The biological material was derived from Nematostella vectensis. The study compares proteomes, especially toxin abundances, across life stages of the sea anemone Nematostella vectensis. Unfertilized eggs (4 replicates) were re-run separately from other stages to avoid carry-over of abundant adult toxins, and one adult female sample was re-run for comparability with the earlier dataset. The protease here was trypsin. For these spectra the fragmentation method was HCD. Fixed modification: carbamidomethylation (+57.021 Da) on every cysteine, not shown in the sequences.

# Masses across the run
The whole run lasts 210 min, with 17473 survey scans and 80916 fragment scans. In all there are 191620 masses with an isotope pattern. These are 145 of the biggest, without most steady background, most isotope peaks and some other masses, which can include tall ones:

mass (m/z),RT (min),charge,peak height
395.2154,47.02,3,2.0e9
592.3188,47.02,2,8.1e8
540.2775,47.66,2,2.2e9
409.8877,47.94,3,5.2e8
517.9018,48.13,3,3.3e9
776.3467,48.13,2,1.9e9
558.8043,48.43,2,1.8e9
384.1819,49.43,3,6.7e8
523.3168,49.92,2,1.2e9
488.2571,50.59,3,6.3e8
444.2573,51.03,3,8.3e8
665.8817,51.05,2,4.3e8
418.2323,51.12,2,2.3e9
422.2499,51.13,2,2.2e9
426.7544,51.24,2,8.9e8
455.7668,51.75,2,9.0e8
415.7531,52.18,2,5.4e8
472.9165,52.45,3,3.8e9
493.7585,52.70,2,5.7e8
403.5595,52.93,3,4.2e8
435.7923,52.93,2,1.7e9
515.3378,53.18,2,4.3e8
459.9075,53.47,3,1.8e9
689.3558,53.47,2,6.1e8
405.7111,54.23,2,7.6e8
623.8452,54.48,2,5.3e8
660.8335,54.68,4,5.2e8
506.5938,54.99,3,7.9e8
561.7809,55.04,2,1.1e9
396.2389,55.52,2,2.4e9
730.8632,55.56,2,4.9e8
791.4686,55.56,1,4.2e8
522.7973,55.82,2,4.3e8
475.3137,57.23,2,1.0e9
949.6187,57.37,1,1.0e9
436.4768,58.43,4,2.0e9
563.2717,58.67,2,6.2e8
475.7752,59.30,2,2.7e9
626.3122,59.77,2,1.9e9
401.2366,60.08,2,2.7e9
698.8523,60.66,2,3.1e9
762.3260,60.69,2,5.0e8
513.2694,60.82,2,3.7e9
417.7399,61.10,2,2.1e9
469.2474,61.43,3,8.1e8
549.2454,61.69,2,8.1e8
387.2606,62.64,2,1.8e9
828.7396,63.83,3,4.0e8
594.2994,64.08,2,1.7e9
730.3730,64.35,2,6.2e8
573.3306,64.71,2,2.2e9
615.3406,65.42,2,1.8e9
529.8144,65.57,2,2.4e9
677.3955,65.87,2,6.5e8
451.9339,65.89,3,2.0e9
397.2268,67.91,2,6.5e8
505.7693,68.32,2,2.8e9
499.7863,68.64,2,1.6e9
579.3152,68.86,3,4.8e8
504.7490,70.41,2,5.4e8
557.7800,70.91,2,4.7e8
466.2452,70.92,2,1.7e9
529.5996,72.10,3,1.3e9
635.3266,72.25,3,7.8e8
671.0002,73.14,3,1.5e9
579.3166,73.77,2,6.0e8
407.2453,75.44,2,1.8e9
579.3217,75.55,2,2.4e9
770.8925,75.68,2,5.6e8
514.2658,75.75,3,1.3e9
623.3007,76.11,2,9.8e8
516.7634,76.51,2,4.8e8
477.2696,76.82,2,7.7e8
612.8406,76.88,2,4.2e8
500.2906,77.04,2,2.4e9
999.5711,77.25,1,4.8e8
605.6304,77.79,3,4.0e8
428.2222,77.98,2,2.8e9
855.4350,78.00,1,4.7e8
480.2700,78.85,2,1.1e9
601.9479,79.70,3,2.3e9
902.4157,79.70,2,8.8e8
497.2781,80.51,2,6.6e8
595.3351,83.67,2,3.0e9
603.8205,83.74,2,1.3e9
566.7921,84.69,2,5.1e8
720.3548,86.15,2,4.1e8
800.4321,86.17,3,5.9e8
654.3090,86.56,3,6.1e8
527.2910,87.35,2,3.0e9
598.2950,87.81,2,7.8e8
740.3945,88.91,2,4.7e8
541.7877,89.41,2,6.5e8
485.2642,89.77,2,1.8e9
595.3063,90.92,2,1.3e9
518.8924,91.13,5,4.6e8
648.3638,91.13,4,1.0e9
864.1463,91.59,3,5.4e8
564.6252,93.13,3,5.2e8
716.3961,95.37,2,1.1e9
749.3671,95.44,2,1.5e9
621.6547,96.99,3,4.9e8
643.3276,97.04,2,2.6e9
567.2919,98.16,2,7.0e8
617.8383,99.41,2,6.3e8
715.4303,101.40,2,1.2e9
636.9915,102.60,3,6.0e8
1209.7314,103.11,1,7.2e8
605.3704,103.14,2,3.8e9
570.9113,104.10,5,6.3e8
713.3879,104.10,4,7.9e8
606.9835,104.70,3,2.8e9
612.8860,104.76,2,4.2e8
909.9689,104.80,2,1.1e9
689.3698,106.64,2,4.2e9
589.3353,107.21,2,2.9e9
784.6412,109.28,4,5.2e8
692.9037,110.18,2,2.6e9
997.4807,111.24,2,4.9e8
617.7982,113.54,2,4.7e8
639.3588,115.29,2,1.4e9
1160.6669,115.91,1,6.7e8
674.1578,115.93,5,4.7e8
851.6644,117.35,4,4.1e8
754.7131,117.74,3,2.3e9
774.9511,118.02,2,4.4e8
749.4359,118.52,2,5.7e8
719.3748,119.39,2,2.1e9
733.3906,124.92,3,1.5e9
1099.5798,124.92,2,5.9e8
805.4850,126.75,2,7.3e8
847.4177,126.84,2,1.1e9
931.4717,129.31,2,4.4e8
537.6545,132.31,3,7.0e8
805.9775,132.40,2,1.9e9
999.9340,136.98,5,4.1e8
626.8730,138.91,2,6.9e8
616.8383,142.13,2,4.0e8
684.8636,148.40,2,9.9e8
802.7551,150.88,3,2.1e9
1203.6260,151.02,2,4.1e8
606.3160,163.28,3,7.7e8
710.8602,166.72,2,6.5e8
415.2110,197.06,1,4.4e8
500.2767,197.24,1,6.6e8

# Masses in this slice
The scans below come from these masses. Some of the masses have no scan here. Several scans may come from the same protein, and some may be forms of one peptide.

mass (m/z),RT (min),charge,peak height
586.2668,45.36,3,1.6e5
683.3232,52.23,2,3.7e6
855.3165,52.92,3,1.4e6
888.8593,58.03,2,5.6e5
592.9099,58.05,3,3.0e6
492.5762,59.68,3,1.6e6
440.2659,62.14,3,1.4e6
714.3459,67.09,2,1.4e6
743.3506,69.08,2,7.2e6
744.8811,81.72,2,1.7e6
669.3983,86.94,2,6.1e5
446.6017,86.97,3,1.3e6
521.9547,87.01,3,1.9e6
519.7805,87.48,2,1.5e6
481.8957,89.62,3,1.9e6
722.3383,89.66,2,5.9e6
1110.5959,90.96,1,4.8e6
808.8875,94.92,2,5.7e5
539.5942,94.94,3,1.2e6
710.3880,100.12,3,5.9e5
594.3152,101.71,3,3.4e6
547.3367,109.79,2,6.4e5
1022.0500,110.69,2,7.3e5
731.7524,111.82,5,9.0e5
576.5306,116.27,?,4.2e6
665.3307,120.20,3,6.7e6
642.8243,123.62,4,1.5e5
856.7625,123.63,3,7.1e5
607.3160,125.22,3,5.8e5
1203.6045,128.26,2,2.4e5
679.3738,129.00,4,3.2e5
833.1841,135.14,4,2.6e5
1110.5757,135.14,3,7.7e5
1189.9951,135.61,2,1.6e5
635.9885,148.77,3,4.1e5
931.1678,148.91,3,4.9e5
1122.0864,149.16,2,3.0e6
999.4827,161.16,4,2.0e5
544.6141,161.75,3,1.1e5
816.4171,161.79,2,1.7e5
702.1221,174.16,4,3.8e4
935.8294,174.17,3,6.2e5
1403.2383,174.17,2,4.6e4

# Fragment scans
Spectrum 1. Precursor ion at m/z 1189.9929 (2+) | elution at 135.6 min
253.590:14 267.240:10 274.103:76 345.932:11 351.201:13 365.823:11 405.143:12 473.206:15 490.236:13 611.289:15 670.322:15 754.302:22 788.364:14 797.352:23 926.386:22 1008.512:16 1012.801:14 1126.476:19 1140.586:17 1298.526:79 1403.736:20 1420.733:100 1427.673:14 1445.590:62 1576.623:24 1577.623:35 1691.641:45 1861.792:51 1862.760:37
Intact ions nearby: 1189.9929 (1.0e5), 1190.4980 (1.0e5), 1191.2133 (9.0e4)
Peak labels: y12 = 1691.641, y14 = 1861.792, b12 = 1427.673, b6-H2O = 670.322
Proposed peptides: {"QQFNAVISNYVYCCCHCR": 0.60}

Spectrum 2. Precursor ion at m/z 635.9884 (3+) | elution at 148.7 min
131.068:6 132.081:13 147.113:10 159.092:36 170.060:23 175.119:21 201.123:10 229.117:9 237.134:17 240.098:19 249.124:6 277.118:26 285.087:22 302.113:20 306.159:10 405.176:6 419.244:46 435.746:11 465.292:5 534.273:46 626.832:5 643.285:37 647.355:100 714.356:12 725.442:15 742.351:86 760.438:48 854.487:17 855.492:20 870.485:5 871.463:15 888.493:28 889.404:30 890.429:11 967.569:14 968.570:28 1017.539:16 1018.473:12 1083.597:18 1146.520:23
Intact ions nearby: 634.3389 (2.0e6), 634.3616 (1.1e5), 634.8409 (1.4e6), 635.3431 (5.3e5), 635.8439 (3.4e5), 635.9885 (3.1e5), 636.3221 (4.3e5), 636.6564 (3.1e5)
Peak labels: y1 = 175.119, y2 = 306.159, y3 = 419.244, y4 = 534.273, y5 = 647.355, y6 = 760.438, y7 = 888.493, y8 = 1017.539, b2 = 237.134, b6 = 643.285, b7 = 742.351, b9 = 1018.473, b10 = 1146.520, y7-H2O = 870.485, y7-NH3 = 871.463, y7-H2O^2+ = 435.746, a7 = 714.356, internal ID-CO = 201.123, internal ID = 229.117, internal FE-CO = 249.124, internal FE = 277.118, internal FEQ = 405.176
Proposed peptides: {"VHGSFDVFEQIIDLMR": 0.99}

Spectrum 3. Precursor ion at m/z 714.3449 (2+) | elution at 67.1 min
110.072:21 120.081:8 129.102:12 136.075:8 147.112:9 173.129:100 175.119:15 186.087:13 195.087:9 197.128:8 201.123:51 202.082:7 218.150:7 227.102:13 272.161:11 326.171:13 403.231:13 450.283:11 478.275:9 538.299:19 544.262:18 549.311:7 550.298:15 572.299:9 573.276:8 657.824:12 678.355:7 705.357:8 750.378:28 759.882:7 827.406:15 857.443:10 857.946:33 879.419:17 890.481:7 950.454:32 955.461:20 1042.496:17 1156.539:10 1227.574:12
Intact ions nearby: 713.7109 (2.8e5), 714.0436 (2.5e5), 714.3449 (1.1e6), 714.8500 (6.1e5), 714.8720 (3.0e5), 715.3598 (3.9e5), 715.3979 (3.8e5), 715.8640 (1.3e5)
Peak labels: y1 = 147.112, y2 = 218.150, y4 = 403.231, y5 = 550.298, y7 = 827.406, y9 = 955.461, y10 = 1042.496, y11 = 1156.539, y12 = 1227.574, b2 = 201.123, b3 = 272.161, y1-H2O = 129.102, a2 = 173.129, internal AN = 186.087, internal NS = 202.082, F immonium = 120.081, Y immonium = 136.075
Proposed peptides: {"SIANSGANYFNAAK": 0.90}

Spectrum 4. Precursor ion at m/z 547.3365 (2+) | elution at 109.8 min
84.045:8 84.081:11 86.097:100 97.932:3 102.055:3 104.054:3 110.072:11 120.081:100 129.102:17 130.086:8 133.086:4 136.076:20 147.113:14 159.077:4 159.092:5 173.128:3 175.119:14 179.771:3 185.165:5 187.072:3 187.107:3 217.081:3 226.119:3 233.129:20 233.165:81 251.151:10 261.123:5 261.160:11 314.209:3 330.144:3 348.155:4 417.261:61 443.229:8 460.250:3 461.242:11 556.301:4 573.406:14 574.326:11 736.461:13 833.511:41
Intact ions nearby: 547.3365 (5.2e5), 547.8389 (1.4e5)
Peak labels: y1 = 147.113, y6 = 736.461, y7 = 833.511, y7^2+ = 417.261, b2 = 261.160, y1-H2O = 129.102, y1-NH3 = 130.086, a2 = 233.165, internal PY-CO = 233.129, internal PY = 261.123, internal SLL = 314.209, internal PYS-H2O = 330.144, internal PYS = 348.155, internal IPYS = 461.242, internal PYSLL = 574.326, K-NH3 immonium = 84.081, L/I immonium = 86.097, F immonium = 120.081, Y immonium = 136.076
Proposed peptides: {"FIPYSLLLK": 0.95}

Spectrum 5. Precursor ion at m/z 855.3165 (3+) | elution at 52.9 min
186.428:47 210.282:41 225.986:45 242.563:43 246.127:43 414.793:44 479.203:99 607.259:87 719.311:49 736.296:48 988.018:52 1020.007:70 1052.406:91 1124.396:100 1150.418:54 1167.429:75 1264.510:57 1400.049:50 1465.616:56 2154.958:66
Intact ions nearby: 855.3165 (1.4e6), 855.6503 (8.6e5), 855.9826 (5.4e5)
Peak labels: y4 = 479.203, y5 = 607.259, y6 = 736.296, y9 = 1052.406, y10 = 1167.429, b9 = 1124.396, y10-NH3 = 1150.418
Proposed peptides: {"AFRCDDEDDCLDNSDEQGCSR": 0.90}

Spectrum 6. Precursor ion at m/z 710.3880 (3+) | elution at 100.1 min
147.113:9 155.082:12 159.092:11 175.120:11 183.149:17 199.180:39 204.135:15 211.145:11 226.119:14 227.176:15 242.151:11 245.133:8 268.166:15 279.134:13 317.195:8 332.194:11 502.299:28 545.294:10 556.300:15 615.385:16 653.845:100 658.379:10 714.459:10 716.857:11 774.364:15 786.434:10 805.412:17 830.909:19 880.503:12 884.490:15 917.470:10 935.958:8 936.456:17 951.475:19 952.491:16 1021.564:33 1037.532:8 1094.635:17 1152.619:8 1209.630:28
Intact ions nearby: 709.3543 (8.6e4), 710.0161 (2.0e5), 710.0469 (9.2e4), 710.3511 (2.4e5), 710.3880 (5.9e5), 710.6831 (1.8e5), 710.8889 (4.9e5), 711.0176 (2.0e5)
Peak labels: y1 = 175.120, y3 = 317.195, y5 = 545.294, y6 = 658.379, y13^2+ = 716.857, y14^2+ = 774.364, y15^2+ = 830.909, y18^2+ = 951.475, b2 = 227.176, a2 = 199.180, internal IAG = 242.151
Proposed peptides: {"LIAGLLDNQDDSSKLLDAAR selected as M+1": 0.90}

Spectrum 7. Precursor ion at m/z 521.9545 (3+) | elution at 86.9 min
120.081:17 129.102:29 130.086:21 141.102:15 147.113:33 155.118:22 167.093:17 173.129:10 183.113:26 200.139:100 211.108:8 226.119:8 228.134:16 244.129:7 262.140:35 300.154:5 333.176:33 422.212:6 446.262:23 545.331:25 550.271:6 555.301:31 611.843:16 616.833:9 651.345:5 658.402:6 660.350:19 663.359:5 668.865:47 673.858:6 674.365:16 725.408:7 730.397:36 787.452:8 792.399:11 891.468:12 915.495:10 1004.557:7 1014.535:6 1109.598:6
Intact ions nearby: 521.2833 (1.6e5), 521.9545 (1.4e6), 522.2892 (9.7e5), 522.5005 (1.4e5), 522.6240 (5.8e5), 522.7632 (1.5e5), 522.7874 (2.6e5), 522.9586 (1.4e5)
Peak labels: no ion series assigned
Proposed peptides: unidentified

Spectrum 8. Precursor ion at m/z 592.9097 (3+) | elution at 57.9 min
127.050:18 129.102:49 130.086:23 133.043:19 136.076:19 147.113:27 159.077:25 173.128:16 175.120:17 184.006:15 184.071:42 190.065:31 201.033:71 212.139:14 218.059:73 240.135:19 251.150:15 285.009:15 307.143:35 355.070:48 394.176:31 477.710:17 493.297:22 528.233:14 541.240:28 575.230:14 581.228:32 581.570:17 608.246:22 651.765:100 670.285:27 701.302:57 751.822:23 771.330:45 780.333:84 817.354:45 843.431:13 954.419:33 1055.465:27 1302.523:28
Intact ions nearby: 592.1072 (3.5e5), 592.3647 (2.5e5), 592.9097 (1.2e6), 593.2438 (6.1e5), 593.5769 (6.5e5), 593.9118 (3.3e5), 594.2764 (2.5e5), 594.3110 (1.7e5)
Peak labels: y1 = 147.113, y2 = 307.143, y3 = 394.176, y4 = 541.240, y5 = 670.285, y6 = 817.354, y7 = 954.419, y7^2+ = 477.710, y8 = 1055.465, y8^2+ = 528.233, y9^2+ = 608.246, y10 = 1302.523, y10^2+ = 651.765, y11^2+ = 701.302, y12^2+ = 751.822, y13^2+ = 780.333, b2 = 218.059, y1-H2O = 129.102, y1-NH3 = 130.086, y13-H2O^2+ = 771.330, a2 = 190.065, internal GT = 159.077, C(cam) immonium = 133.043
Proposed peptides: {"GCGTVSCTHFEFSCK": 0.99}

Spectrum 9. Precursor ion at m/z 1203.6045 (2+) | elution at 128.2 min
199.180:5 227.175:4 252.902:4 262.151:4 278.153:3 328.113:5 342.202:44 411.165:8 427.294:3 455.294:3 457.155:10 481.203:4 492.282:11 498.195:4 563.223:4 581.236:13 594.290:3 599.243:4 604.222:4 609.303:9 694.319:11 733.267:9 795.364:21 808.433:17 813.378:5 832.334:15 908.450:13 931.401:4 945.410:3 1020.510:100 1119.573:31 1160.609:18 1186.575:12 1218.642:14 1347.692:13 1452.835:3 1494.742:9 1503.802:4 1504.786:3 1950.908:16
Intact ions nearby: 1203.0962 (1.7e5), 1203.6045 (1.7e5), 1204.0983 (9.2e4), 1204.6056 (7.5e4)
Peak labels: y2 = 262.151, y7 = 808.433, y9 = 1020.510, y10 = 1119.573, y11 = 1218.642, y12 = 1347.692, y13 = 1494.742, b2 = 227.175, b3 = 342.202, b4 = 455.294, a2 = 199.180, a4 = 427.294
Proposed peptides: {"IIDLVNDEFEVVPDSNFVVSR": 0.90}

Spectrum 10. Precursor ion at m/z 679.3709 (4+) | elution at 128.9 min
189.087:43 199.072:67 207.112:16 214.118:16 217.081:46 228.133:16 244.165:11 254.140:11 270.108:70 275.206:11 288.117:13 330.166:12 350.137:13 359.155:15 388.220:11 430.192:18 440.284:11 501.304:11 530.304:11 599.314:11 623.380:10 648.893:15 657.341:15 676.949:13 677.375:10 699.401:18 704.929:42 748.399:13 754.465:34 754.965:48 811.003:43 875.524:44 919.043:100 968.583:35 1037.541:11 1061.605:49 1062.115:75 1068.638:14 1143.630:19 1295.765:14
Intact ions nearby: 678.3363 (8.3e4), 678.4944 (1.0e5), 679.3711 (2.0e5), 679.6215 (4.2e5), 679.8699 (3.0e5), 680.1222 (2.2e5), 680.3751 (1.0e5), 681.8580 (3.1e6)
Peak labels: y2 = 275.206, y4 = 501.304, y6 = 699.401, y9 = 1068.638, y11 = 1295.765, y12^2+ = 704.929, y13^2+ = 754.465, y14^2+ = 811.003, y15^2+ = 875.524, y16^2+ = 919.043, y17^2+ = 968.583, y19^2+ = 1061.605, b2 = 217.081, b3 = 288.117, b4 = 359.155, b5 = 430.192, b2-H2O = 199.072, b3-H2O = 270.108, a2 = 189.087, internal AAA = 214.118, internal IN = 228.133, internal SEL = 330.166, internal YGE = 350.137, internal LVIN = 440.284, y13^2+ isotope = 754.965, y19^2+ isotope = 1062.115
Proposed peptides: {"DTAAAYGEVSELVINILQKPTPEKK": 0.99}

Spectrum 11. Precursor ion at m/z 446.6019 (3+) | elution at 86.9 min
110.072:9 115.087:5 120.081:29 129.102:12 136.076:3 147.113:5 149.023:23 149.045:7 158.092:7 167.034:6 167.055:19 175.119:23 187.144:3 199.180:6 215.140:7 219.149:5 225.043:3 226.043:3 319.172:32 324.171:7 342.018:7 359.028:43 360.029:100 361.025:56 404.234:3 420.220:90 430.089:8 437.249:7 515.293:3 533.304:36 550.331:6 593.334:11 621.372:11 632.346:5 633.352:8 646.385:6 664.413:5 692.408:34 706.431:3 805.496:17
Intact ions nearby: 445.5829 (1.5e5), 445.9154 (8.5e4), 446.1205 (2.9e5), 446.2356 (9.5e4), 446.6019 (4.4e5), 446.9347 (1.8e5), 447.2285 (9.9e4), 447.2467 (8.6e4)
Peak labels: y1 = 175.119, y3 = 319.172, y4 = 420.220, y5 = 533.304, y6 = 646.385, b3 = 324.171, b4 = 437.249, b5 = 550.331, b6 = 621.372, b7 = 692.408, b8 = 805.496, y1-NH3 = 158.092, y5-H2O = 515.293, a7 = 664.413, internal IT-CO = 187.144, internal IT = 215.140, H immonium = 110.072
Proposed peptides: {"VSHLLAALITGSR": 0.99}

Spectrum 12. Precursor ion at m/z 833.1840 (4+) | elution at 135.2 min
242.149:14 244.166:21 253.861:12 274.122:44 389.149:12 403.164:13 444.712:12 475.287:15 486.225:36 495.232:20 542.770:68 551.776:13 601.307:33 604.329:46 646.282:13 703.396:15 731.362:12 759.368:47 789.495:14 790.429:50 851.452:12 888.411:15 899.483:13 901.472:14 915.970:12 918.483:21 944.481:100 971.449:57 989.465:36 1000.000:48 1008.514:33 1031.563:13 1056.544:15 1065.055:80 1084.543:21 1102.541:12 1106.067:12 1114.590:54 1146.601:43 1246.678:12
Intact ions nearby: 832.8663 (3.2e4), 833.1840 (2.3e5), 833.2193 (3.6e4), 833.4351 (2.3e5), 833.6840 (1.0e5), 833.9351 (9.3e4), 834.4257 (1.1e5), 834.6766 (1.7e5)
Peak labels: y4 = 475.287, y5 = 604.329, y6 = 703.396, y7 = 790.429, y8 = 918.483, y9 = 1031.563, y10 = 1146.601, y15^2+ = 851.452, y16^2+ = 915.970, y17^2+ = 944.481, y18^2+ = 1008.514, y19^2+ = 1065.055, y20^2+ = 1114.590, b2 = 274.122, b3 = 403.164, b6 = 646.282, b7 = 759.368, b8 = 888.411, b9 = 989.465, b10 = 1102.541, y18-NH3^2+ = 1000.000, y19-NH3^2+ = 1056.544, y20-NH3^2+ = 1106.067, b9-H2O = 971.449, internal LQ = 242.149, internal CEV = 389.149
Proposed peptides: {"ICEVSGIETIVLQGEEAQKVDLQSVENTLK": 0.99}

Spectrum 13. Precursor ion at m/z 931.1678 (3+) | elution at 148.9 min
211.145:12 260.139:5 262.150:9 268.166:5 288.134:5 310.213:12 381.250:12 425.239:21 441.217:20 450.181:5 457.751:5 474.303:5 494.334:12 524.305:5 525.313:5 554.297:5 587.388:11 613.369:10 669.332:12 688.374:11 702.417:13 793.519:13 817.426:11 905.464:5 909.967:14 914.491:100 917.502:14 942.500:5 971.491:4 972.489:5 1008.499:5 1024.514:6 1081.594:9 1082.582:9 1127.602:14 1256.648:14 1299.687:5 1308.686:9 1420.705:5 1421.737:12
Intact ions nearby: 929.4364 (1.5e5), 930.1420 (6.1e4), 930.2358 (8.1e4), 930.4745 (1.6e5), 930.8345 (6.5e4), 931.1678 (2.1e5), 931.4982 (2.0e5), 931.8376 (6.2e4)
Peak labels: y2 = 262.150, y4 = 474.303, y5 = 587.388, y6 = 702.417, y8 = 914.491, y8^2+ = 457.751, y10 = 1127.602, y11 = 1256.648, b3 = 268.166, b4 = 381.250, b5 = 494.334, b8 = 793.519, internal PVL = 310.213
Proposed peptides: {"APVLISLVAGEAADNLENVPDDIIVSR selected as M+1": 0.95}

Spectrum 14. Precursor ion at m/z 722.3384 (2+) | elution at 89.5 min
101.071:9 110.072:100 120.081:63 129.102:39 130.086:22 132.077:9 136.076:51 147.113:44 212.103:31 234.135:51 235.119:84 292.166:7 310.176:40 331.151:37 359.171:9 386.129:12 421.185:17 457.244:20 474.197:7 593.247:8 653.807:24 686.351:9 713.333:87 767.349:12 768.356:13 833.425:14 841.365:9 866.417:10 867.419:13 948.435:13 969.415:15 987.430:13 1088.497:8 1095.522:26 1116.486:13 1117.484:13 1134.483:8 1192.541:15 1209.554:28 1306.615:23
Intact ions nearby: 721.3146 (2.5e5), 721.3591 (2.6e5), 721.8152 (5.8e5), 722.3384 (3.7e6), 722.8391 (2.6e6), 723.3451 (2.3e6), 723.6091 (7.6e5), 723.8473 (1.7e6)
Peak labels: y1 = 147.113, y2 = 310.176, y3 = 457.244, y5 = 686.351, y6 = 833.425, y7 = 948.435, y8 = 1095.522, y9 = 1209.554, y10 = 1306.615, y10^2+ = 653.807, b2 = 235.119, b8 = 987.430, y1-H2O = 129.102, y1-NH3 = 130.086, y2-H2O = 292.166, y9-NH3 = 1192.541, b3-H2O = 331.151, b5-H2O = 593.247, b7-H2O = 841.365, b7-H2O^2+ = 421.185, b8-H2O = 969.415, b9-H2O = 1116.486, b9-NH3 = 1117.484, precursor-H2O^2+ = 713.333, internal PN = 212.103, internal PNF = 359.171, internal PNFD = 474.197, Q immonium = 101.071, H immonium = 110.072, F immonium = 120.081, Y immonium = 136.076
Proposed peptides: {"HPNFDFTQFYK": 0.99}

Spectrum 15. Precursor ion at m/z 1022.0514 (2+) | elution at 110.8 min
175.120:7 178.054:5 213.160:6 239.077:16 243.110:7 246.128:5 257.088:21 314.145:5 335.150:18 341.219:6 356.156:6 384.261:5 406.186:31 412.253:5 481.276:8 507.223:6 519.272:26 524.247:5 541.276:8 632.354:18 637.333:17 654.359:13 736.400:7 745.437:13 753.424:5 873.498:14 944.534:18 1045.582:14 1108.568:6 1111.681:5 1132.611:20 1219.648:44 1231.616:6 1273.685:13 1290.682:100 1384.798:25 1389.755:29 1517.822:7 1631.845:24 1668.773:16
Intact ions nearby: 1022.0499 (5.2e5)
Peak labels: y1 = 175.120, y2 = 335.150, y3 = 406.186, y4 = 519.272, y5 = 632.354, y6 = 745.437, y7 = 873.498, y8 = 944.534, y9 = 1045.582, y10 = 1132.611, y11 = 1219.648, y12 = 1290.682, y13 = 1389.755, y14 = 1517.822, y15 = 1631.845, b2 = 213.160, b4 = 341.219, b5 = 412.253, b7 = 654.359, b8 = 753.424, b7-NH3 = 637.333, b8-NH3 = 736.400, a5 = 384.261, internal NQ = 243.110, internal ANQ = 314.145
Proposed peptides: {"LVAGANQVASSTAQLLLACR": 0.99}

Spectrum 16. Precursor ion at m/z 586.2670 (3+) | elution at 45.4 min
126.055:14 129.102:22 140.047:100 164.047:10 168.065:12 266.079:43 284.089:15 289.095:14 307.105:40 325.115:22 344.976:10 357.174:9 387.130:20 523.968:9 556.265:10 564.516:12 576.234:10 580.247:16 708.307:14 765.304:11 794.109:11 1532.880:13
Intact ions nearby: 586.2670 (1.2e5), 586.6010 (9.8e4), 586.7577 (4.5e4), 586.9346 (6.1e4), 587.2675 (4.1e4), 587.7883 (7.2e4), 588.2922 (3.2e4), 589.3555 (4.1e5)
Peak labels: y5 = 580.247, y6 = 708.307, y12^2+ = 765.304
Proposed peptides: {"KVCRDDQFQCGTSR": 0.60}

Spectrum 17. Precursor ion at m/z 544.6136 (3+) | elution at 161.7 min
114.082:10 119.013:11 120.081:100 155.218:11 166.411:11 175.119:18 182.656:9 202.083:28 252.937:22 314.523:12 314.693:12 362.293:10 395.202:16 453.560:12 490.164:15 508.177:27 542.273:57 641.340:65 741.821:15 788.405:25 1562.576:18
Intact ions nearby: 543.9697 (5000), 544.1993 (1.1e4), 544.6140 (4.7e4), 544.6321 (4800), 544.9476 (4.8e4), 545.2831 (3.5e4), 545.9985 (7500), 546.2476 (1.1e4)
Peak labels: y1 = 175.119, y3 = 395.202, y4 = 542.273, y5 = 641.340, y6 = 788.405, b2 = 202.083, F immonium = 120.081
Proposed peptides: {"SNVIDAMLFVFGYR": 0.90}

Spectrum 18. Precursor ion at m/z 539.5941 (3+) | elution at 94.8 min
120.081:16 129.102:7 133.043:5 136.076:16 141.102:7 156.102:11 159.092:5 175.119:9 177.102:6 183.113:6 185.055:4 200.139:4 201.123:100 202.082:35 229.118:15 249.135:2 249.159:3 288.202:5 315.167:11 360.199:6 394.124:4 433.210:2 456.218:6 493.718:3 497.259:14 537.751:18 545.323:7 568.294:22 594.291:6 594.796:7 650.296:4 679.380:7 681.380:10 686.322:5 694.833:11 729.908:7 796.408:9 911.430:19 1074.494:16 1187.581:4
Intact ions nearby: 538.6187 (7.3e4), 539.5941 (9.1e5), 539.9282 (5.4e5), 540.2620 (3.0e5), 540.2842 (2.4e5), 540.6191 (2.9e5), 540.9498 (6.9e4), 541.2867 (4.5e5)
Peak labels: y1 = 175.119, y3 = 360.199, y4 = 497.259, y4^2+ = 249.135, y5 = 568.294, y6 = 681.380, y7 = 796.408, y8 = 911.430, y8^2+ = 456.218, y9 = 1074.494, y9^2+ = 537.751, y10 = 1187.581, y10^2+ = 594.291, y12^2+ = 694.833, b2 = 229.118, b12^2+ = 686.322, a2 = 201.123, internal SN = 202.082, internal ISN = 315.167, internal YDD = 394.124, Y immonium = 136.076, y10^2+ isotope = 594.796
Proposed peptides: {"DISNLYDDIAHNAR": 0.99}

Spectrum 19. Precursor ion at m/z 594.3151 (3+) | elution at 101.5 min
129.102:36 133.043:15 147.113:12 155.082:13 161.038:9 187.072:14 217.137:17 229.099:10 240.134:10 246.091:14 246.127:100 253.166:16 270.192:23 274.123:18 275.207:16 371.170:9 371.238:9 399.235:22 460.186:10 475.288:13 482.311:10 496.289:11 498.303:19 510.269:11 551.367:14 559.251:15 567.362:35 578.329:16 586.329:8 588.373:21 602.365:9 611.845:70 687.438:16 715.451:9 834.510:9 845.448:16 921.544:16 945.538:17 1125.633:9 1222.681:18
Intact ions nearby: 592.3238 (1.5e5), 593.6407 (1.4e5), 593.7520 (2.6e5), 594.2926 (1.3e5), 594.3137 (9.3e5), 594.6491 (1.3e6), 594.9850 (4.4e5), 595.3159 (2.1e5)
Peak labels: y1 = 147.113, y2 = 275.207, y4 = 475.288, y5 = 588.373, y6 = 687.438, y7 = 834.510, y8 = 921.544, y10 = 1125.633, y11 = 1222.681, y11^2+ = 611.845, b2 = 274.123, b4 = 460.186, b5 = 559.251, y1-H2O = 129.102, a1 = 133.043, a2 = 246.127, internal PG = 155.082, internal EG = 187.072
Proposed peptides: {"CIEGVPGFSFVLAEKK": 0.99}

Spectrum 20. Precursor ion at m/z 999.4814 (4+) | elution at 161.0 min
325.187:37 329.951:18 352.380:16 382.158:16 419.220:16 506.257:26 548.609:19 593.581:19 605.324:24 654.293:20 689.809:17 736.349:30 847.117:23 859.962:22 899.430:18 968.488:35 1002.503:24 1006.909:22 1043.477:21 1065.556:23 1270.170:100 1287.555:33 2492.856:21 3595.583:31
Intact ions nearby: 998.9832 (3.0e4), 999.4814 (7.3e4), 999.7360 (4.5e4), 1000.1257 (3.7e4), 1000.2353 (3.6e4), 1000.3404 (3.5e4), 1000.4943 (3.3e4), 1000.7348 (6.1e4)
Peak labels: y4 = 419.220, y5 = 506.257, y6 = 605.324, y7 = 736.349, y8 = 899.430, y18^2+ = 968.488, b11^2+ = 654.293, b12^2+ = 689.809, internal PLN = 325.187
Proposed peptides: {"MHTPNAFFFVDAMSSFGAVPLNLEGAQITYMVSSANK selected as M+2": 0.60}

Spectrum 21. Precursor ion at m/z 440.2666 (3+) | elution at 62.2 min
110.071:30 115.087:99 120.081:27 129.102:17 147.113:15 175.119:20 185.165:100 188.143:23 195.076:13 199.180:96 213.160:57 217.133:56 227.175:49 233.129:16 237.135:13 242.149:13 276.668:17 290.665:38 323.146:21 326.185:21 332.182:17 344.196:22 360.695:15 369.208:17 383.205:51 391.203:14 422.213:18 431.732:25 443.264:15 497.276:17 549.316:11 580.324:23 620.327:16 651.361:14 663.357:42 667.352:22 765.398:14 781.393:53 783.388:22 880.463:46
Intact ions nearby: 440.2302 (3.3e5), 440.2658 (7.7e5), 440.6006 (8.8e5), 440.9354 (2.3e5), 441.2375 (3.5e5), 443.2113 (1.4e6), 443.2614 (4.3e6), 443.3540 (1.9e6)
Peak labels: y1 = 175.119, y6 = 667.352, y7 = 781.393, y7^2+ = 391.203, y8 = 880.463, y9^2+ = 497.276, b2 = 227.175, y8-H2O^2+ = 431.732, a2 = 199.180
Proposed peptides: {"LLVIVNGSYGKR": 0.98}

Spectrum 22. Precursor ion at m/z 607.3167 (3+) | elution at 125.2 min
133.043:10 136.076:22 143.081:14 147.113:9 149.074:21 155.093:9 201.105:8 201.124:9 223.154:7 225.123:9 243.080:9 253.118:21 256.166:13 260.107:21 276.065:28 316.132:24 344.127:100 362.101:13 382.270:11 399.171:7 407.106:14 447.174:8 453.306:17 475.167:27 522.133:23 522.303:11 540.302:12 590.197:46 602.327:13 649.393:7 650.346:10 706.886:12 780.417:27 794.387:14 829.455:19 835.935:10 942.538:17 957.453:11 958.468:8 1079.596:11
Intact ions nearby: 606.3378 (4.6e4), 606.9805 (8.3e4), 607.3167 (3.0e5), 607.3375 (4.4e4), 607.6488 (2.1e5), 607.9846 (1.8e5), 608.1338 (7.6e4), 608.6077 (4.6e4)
Peak labels: y6 = 602.327, y8 = 829.455, y9 = 942.538, y10 = 1079.596, y10^2+ = 540.302, y12^2+ = 650.346, y13^2+ = 706.886, y14^2+ = 780.417, b2 = 260.107, y15-NH3^2+ = 835.935, b2-NH3 = 243.080, Y immonium = 136.076
Proposed peptides: {"MQFLGYHLNIAEVGAR selected as M+1": 0.90}

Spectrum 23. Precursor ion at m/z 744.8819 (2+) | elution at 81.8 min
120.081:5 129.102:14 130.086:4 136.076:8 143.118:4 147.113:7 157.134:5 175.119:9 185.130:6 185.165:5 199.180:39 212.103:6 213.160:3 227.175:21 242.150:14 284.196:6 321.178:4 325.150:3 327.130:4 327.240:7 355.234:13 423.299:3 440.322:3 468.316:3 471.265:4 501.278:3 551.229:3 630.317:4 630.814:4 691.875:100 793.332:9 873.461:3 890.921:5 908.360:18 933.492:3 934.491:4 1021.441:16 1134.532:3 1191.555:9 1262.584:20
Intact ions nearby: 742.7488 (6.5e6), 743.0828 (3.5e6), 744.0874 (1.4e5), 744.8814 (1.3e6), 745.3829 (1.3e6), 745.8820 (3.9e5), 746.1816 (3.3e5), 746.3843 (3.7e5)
Peak labels: y1 = 147.113, y3 = 321.178, y5 = 551.229, y7 = 793.332, y8 = 908.360, y9 = 1021.441, y10 = 1134.532, y11 = 1191.555, y12 = 1262.584, b2 = 227.175, b4 = 355.234, b5 = 468.316, y1-H2O = 129.102, y1-NH3 = 130.086, a2 = 199.180, a4 = 327.240, a5 = 440.322, internal IA-CO = 157.134, internal IA = 185.130, internal IAG = 242.150, internal GLL = 284.196
Proposed peptides: {"LIAGLLDNQDDSSK": 0.99}

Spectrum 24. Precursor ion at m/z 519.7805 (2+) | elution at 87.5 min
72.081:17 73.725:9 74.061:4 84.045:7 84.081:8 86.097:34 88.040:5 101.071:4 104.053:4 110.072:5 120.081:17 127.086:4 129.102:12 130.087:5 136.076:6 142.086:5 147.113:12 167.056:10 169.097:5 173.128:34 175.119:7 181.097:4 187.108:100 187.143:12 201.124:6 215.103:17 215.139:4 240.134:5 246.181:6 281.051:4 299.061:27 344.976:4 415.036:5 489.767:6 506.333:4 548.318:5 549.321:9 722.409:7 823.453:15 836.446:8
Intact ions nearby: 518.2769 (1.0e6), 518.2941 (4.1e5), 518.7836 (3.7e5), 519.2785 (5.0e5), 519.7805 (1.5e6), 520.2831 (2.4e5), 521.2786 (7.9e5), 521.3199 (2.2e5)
Peak labels: y1 = 147.113, y2 = 246.181, y4 = 506.333, y6 = 722.409, y7 = 823.453, b2 = 215.103, y1-H2O = 129.102, y1-NH3 = 130.087, a1 = 88.040, a2 = 187.108, internal VT-CO = 173.128, internal VT = 201.124, V immonium = 72.081, T immonium = 74.061, E-H2O immonium = 84.045, K-NH3 immonium = 84.081, L/I immonium = 86.097, F immonium = 120.081
Proposed peptides: {"DVTSEFLVK selected as M+1": 0.99}

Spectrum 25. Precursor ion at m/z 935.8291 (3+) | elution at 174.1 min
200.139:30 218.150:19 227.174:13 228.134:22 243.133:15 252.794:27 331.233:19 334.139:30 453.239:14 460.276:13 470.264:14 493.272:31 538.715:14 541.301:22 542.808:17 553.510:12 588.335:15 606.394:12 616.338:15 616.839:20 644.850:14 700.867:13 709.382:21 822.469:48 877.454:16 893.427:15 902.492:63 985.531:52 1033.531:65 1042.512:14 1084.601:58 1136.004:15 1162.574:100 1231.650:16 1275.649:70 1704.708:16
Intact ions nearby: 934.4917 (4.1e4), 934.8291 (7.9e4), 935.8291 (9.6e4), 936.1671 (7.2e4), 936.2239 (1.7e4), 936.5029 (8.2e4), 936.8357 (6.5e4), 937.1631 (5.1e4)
Peak labels: y2 = 218.150, y3 = 331.233, y4 = 460.276, y5 = 588.335, y8 = 902.492, y9 = 1033.531, y10 = 1162.574, y11 = 1275.649, b2 = 228.134, b4 = 470.264, b5 = 541.301, b7 = 709.382, b8 = 822.469, b9 = 985.531, b10 = 1084.601, b4-NH3 = 453.239, a2 = 200.139, internal LI = 227.174, internal LE = 243.133, internal FGE = 334.139
Proposed peptides: {"QVLEAPALYVFGELIEMSNIQELAK": 0.99}

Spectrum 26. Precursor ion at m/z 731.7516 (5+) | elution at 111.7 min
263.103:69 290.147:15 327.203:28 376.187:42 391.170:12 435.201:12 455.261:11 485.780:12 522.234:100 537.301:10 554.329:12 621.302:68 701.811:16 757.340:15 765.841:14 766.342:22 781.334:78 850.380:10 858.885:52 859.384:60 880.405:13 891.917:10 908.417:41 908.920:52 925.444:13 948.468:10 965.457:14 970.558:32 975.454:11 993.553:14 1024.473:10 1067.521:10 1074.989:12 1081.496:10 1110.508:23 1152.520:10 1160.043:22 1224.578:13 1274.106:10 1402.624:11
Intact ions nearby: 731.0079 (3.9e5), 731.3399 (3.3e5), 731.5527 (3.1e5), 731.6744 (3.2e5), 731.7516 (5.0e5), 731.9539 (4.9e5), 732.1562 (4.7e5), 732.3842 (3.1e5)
Peak labels: y3 = 435.201, y4 = 522.234, y5 = 621.302, y6 = 781.334, y6^2+ = 391.170, y7 = 880.405, b3 = 327.203, b4 = 455.261, b5 = 554.329, b5-NH3 = 537.301
Proposed peptides: {"LNVQVTDGGYSQMVDHLSHAHLVAEAVCVSMER selected as M+2": 0.85}

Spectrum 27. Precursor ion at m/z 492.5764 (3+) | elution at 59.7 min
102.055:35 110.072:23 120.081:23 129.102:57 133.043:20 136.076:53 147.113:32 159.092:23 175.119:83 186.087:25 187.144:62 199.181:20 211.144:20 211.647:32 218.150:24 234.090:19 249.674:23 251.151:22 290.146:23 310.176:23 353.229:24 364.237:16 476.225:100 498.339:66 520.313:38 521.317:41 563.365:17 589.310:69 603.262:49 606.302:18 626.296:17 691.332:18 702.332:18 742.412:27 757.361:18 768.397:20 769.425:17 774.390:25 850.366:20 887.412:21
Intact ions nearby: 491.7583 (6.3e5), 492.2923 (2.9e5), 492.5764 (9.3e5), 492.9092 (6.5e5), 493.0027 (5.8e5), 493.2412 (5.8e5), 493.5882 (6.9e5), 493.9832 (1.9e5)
Peak labels: y1 = 175.119, y2 = 290.146, y3 = 476.225, y4 = 589.310, y6 = 774.390, b5 = 603.262, b6 = 702.332, b8 = 887.412, y6-NH3 = 757.361, E immonium = 102.055, W immonium = 159.092
Proposed peptides: {"KSEEEVGQIWDR": 0.99}
Probable co-eluting peptide: SRFNTEDEPLLR (3+), giving y4 = 498.339, b5 = 606.302, y6 = 742.412, b7 = 850.366

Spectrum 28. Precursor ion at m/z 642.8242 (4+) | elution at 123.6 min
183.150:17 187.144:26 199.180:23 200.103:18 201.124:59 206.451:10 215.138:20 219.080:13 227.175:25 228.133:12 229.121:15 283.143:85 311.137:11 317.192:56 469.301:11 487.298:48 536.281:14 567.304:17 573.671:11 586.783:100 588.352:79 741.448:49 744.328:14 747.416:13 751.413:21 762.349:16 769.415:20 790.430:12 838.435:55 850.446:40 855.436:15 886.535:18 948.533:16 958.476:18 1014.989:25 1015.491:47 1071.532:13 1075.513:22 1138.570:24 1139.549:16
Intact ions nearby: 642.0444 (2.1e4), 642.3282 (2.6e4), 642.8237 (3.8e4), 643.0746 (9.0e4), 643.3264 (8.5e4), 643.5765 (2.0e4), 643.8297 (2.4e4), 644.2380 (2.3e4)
Peak labels: y3 = 317.192, y5 = 487.298, y6 = 588.352, y7 = 751.413, y8 = 838.435, y11 = 1138.570, b2 = 201.124, b8 = 762.349, b8-H2O = 744.328, b11-H2O = 1071.532
Proposed peptides: {"TVGSSMAQLLTAAAQGNESYTGIAAR": 0.90}

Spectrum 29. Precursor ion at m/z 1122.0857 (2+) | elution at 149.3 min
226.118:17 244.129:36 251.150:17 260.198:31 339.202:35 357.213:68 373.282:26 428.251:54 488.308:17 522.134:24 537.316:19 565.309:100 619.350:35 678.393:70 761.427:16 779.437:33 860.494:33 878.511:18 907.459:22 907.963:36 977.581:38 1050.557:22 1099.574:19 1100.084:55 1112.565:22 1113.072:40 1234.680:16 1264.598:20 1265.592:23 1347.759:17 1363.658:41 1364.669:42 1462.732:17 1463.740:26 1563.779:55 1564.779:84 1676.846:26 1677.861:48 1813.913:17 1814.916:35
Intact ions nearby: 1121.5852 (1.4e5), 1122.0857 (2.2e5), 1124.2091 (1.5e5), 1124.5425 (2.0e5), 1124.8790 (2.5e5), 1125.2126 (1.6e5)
Peak labels: no ion series assigned
Proposed peptides: no confident match

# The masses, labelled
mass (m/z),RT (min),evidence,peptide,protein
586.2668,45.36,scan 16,KVCRDDQFQCGTSR (uncertain),"Uncharacterized protein (A7RXB7), if the peptide is right"
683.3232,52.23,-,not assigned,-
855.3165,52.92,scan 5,AFRCDDEDDCLDNSDEQGCSR,Uncharacterized protein (A7RXB7)
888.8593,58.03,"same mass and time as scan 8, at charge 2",GCGTVSCTHFEFSCK,Uncharacterized protein (A7RXB7)
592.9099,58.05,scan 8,GCGTVSCTHFEFSCK,Uncharacterized protein (A7RXB7)
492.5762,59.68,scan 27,KSEEEVGQIWDR,MICOS complex subunit MIC10 (A7SEL8)
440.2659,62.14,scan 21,LLVIVNGSYGKR,Alanine--glyoxylate aminotransferase (A7SHM7)
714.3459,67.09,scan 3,SIANSGANYFNAAK,Talin (A7RL15)
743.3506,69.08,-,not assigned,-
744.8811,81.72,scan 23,LIAGLLDNQDDSSK,Talin (A7RL15)
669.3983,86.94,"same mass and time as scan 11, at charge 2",VSHLLAALITGSR,Talin (A7RL15)
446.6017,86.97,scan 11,VSHLLAALITGSR,Talin (A7RL15)
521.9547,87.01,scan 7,not assigned,-
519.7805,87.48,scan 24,DVTSEFLVK selected as M+1,SWIRM domain-containing protein (A7S5A0)
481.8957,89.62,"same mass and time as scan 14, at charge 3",HPNFDFTQFYK,Alanine--glyoxylate aminotransferase (A7SHM7)
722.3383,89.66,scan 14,HPNFDFTQFYK,Alanine--glyoxylate aminotransferase (A7SHM7)
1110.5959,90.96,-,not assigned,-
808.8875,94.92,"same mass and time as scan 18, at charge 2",DISNLYDDIAHNAR,Talin (A7RL15)
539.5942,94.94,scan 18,DISNLYDDIAHNAR,Talin (A7RL15)
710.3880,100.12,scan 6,LIAGLLDNQDDSSKLLDAAR selected as M+1,Talin (A7RL15)
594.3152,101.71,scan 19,CIEGVPGFSFVLAEKK,Alanine--glyoxylate aminotransferase (A7SHM7)
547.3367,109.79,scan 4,FIPYSLLLK,PCI domain-containing protein (A7SCT7)
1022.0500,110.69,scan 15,LVAGANQVASSTAQLLLACR,Talin (A7RL15)
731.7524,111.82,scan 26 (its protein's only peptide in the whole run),LNVQVTDGGYSQMVDHLSHAHLVAEAVCVSMER selected as M+2,Lipoxygenase domain-containing protein (A7T2W7) (rests on one peptide)
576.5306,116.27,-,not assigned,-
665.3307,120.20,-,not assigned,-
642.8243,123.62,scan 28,TVGSSMAQLLTAAAQGNESYTGIAAR,Talin (A7RL15)
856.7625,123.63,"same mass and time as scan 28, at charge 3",TVGSSMAQLLTAAAQGNESYTGIAAR,Talin (A7RL15)
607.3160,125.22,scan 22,MQFLGYHLNIAEVGAR selected as M+1,Vitellogenin (A7S177)
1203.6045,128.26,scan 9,IIDLVNDEFEVVPDSNFVVSR,Structural maintenance of chromosomes protein (A7S6N1)
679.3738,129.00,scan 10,DTAAAYGEVSELVINILQKPTPEKK,Talin (A7RL15)
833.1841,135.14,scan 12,ICEVSGIETIVLQGEEAQKVDLQSVENTLK,Alanine--glyoxylate aminotransferase (A7SHM7)
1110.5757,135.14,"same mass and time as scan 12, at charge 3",ICEVSGIETIVLQGEEAQKVDLQSVENTLK,Alanine--glyoxylate aminotransferase (A7SHM7)
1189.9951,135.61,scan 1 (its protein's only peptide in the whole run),QQFNAVISNYVYCCCHCR (uncertain),"G-protein coupled receptors family 1 profile domain-containing protein (A7RKN5), if the peptide is right (rests on one peptide)"
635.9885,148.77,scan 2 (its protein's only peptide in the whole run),VHGSFDVFEQIIDLMR,Nuclear pore complex protein Nup85 (A7RUI7) (rests on one peptide)
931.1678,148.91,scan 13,APVLISLVAGEAADNLENVPDDIIVSR selected as M+1,SWIRM domain-containing protein (A7S5A0)
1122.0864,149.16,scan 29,not assigned,-
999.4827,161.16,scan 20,MHTPNAFFFVDAMSSFGAVPLNLEGAQITYMVSSANK selected as M+2 (uncertain),"Alanine--glyoxylate aminotransferase (A7SHM7), if the peptide is right"
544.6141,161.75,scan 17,SNVIDAMLFVFGYR,Structural maintenance of chromosomes protein (A7S6N1)
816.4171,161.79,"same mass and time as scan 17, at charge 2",SNVIDAMLFVFGYR,Structural maintenance of chromosomes protein (A7S6N1)
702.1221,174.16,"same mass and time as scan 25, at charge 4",QVLEAPALYVFGELIEMSNIQELAK,PCI domain-containing protein (A7SCT7)
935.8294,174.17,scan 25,QVLEAPALYVFGELIEMSNIQELAK,PCI domain-containing protein (A7SCT7)
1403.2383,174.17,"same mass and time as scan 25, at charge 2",QVLEAPALYVFGELIEMSNIQELAK,PCI domain-containing protein (A7SCT7)

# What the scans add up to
- Scans 3, 6, 10, 11, 15, 18, 23 and 28: 8 peptides of Talin (NEMVEDRAFT_v1g159935, A7RL15). These scans cover residues 607-626, 1113-1138, 1621-1634, 1907-1920, 1980-1992, 2261-2285 and 2443-2462 of its 2506 residues.
- Scans 4 and 25: 2 peptides of PCI domain-containing protein (NEMVEDRAFT_v1g244366, A7SCT7). These scans cover residues 34-58 and 111-119 of its 271 residues.
- Scans 5 and 8: 2 peptides of Uncharacterized protein (NEMVEDRAFT_v1g241327, A7RXB7). These scans cover residues 166-186 and 274-288 of its 355 residues. Scan 16 may belong here too.
- Scans 9 and 17: 2 peptides of Structural maintenance of chromosomes protein (NEMVEDRAFT_v1g106520, A7S6N1). These scans cover residues 52-65 and 99-119 of its 1221 residues.
- Scans 12, 14, 19 and 21: 4 peptides of Alanine--glyoxylate aminotransferase (NEMVEDRAFT_v1g170730, A7SHM7). These scans cover residues 131-142, 146-175, 244-259 and 357-367 of its 423 residues. Scan 20 may belong here too.
- Scans 13 and 24: 2 peptides of SWIRM domain-containing protein (NEMVEDRAFT_v1g105193, A7S5A0). These scans cover residues 357-365 and 589-615 of its 741 residues.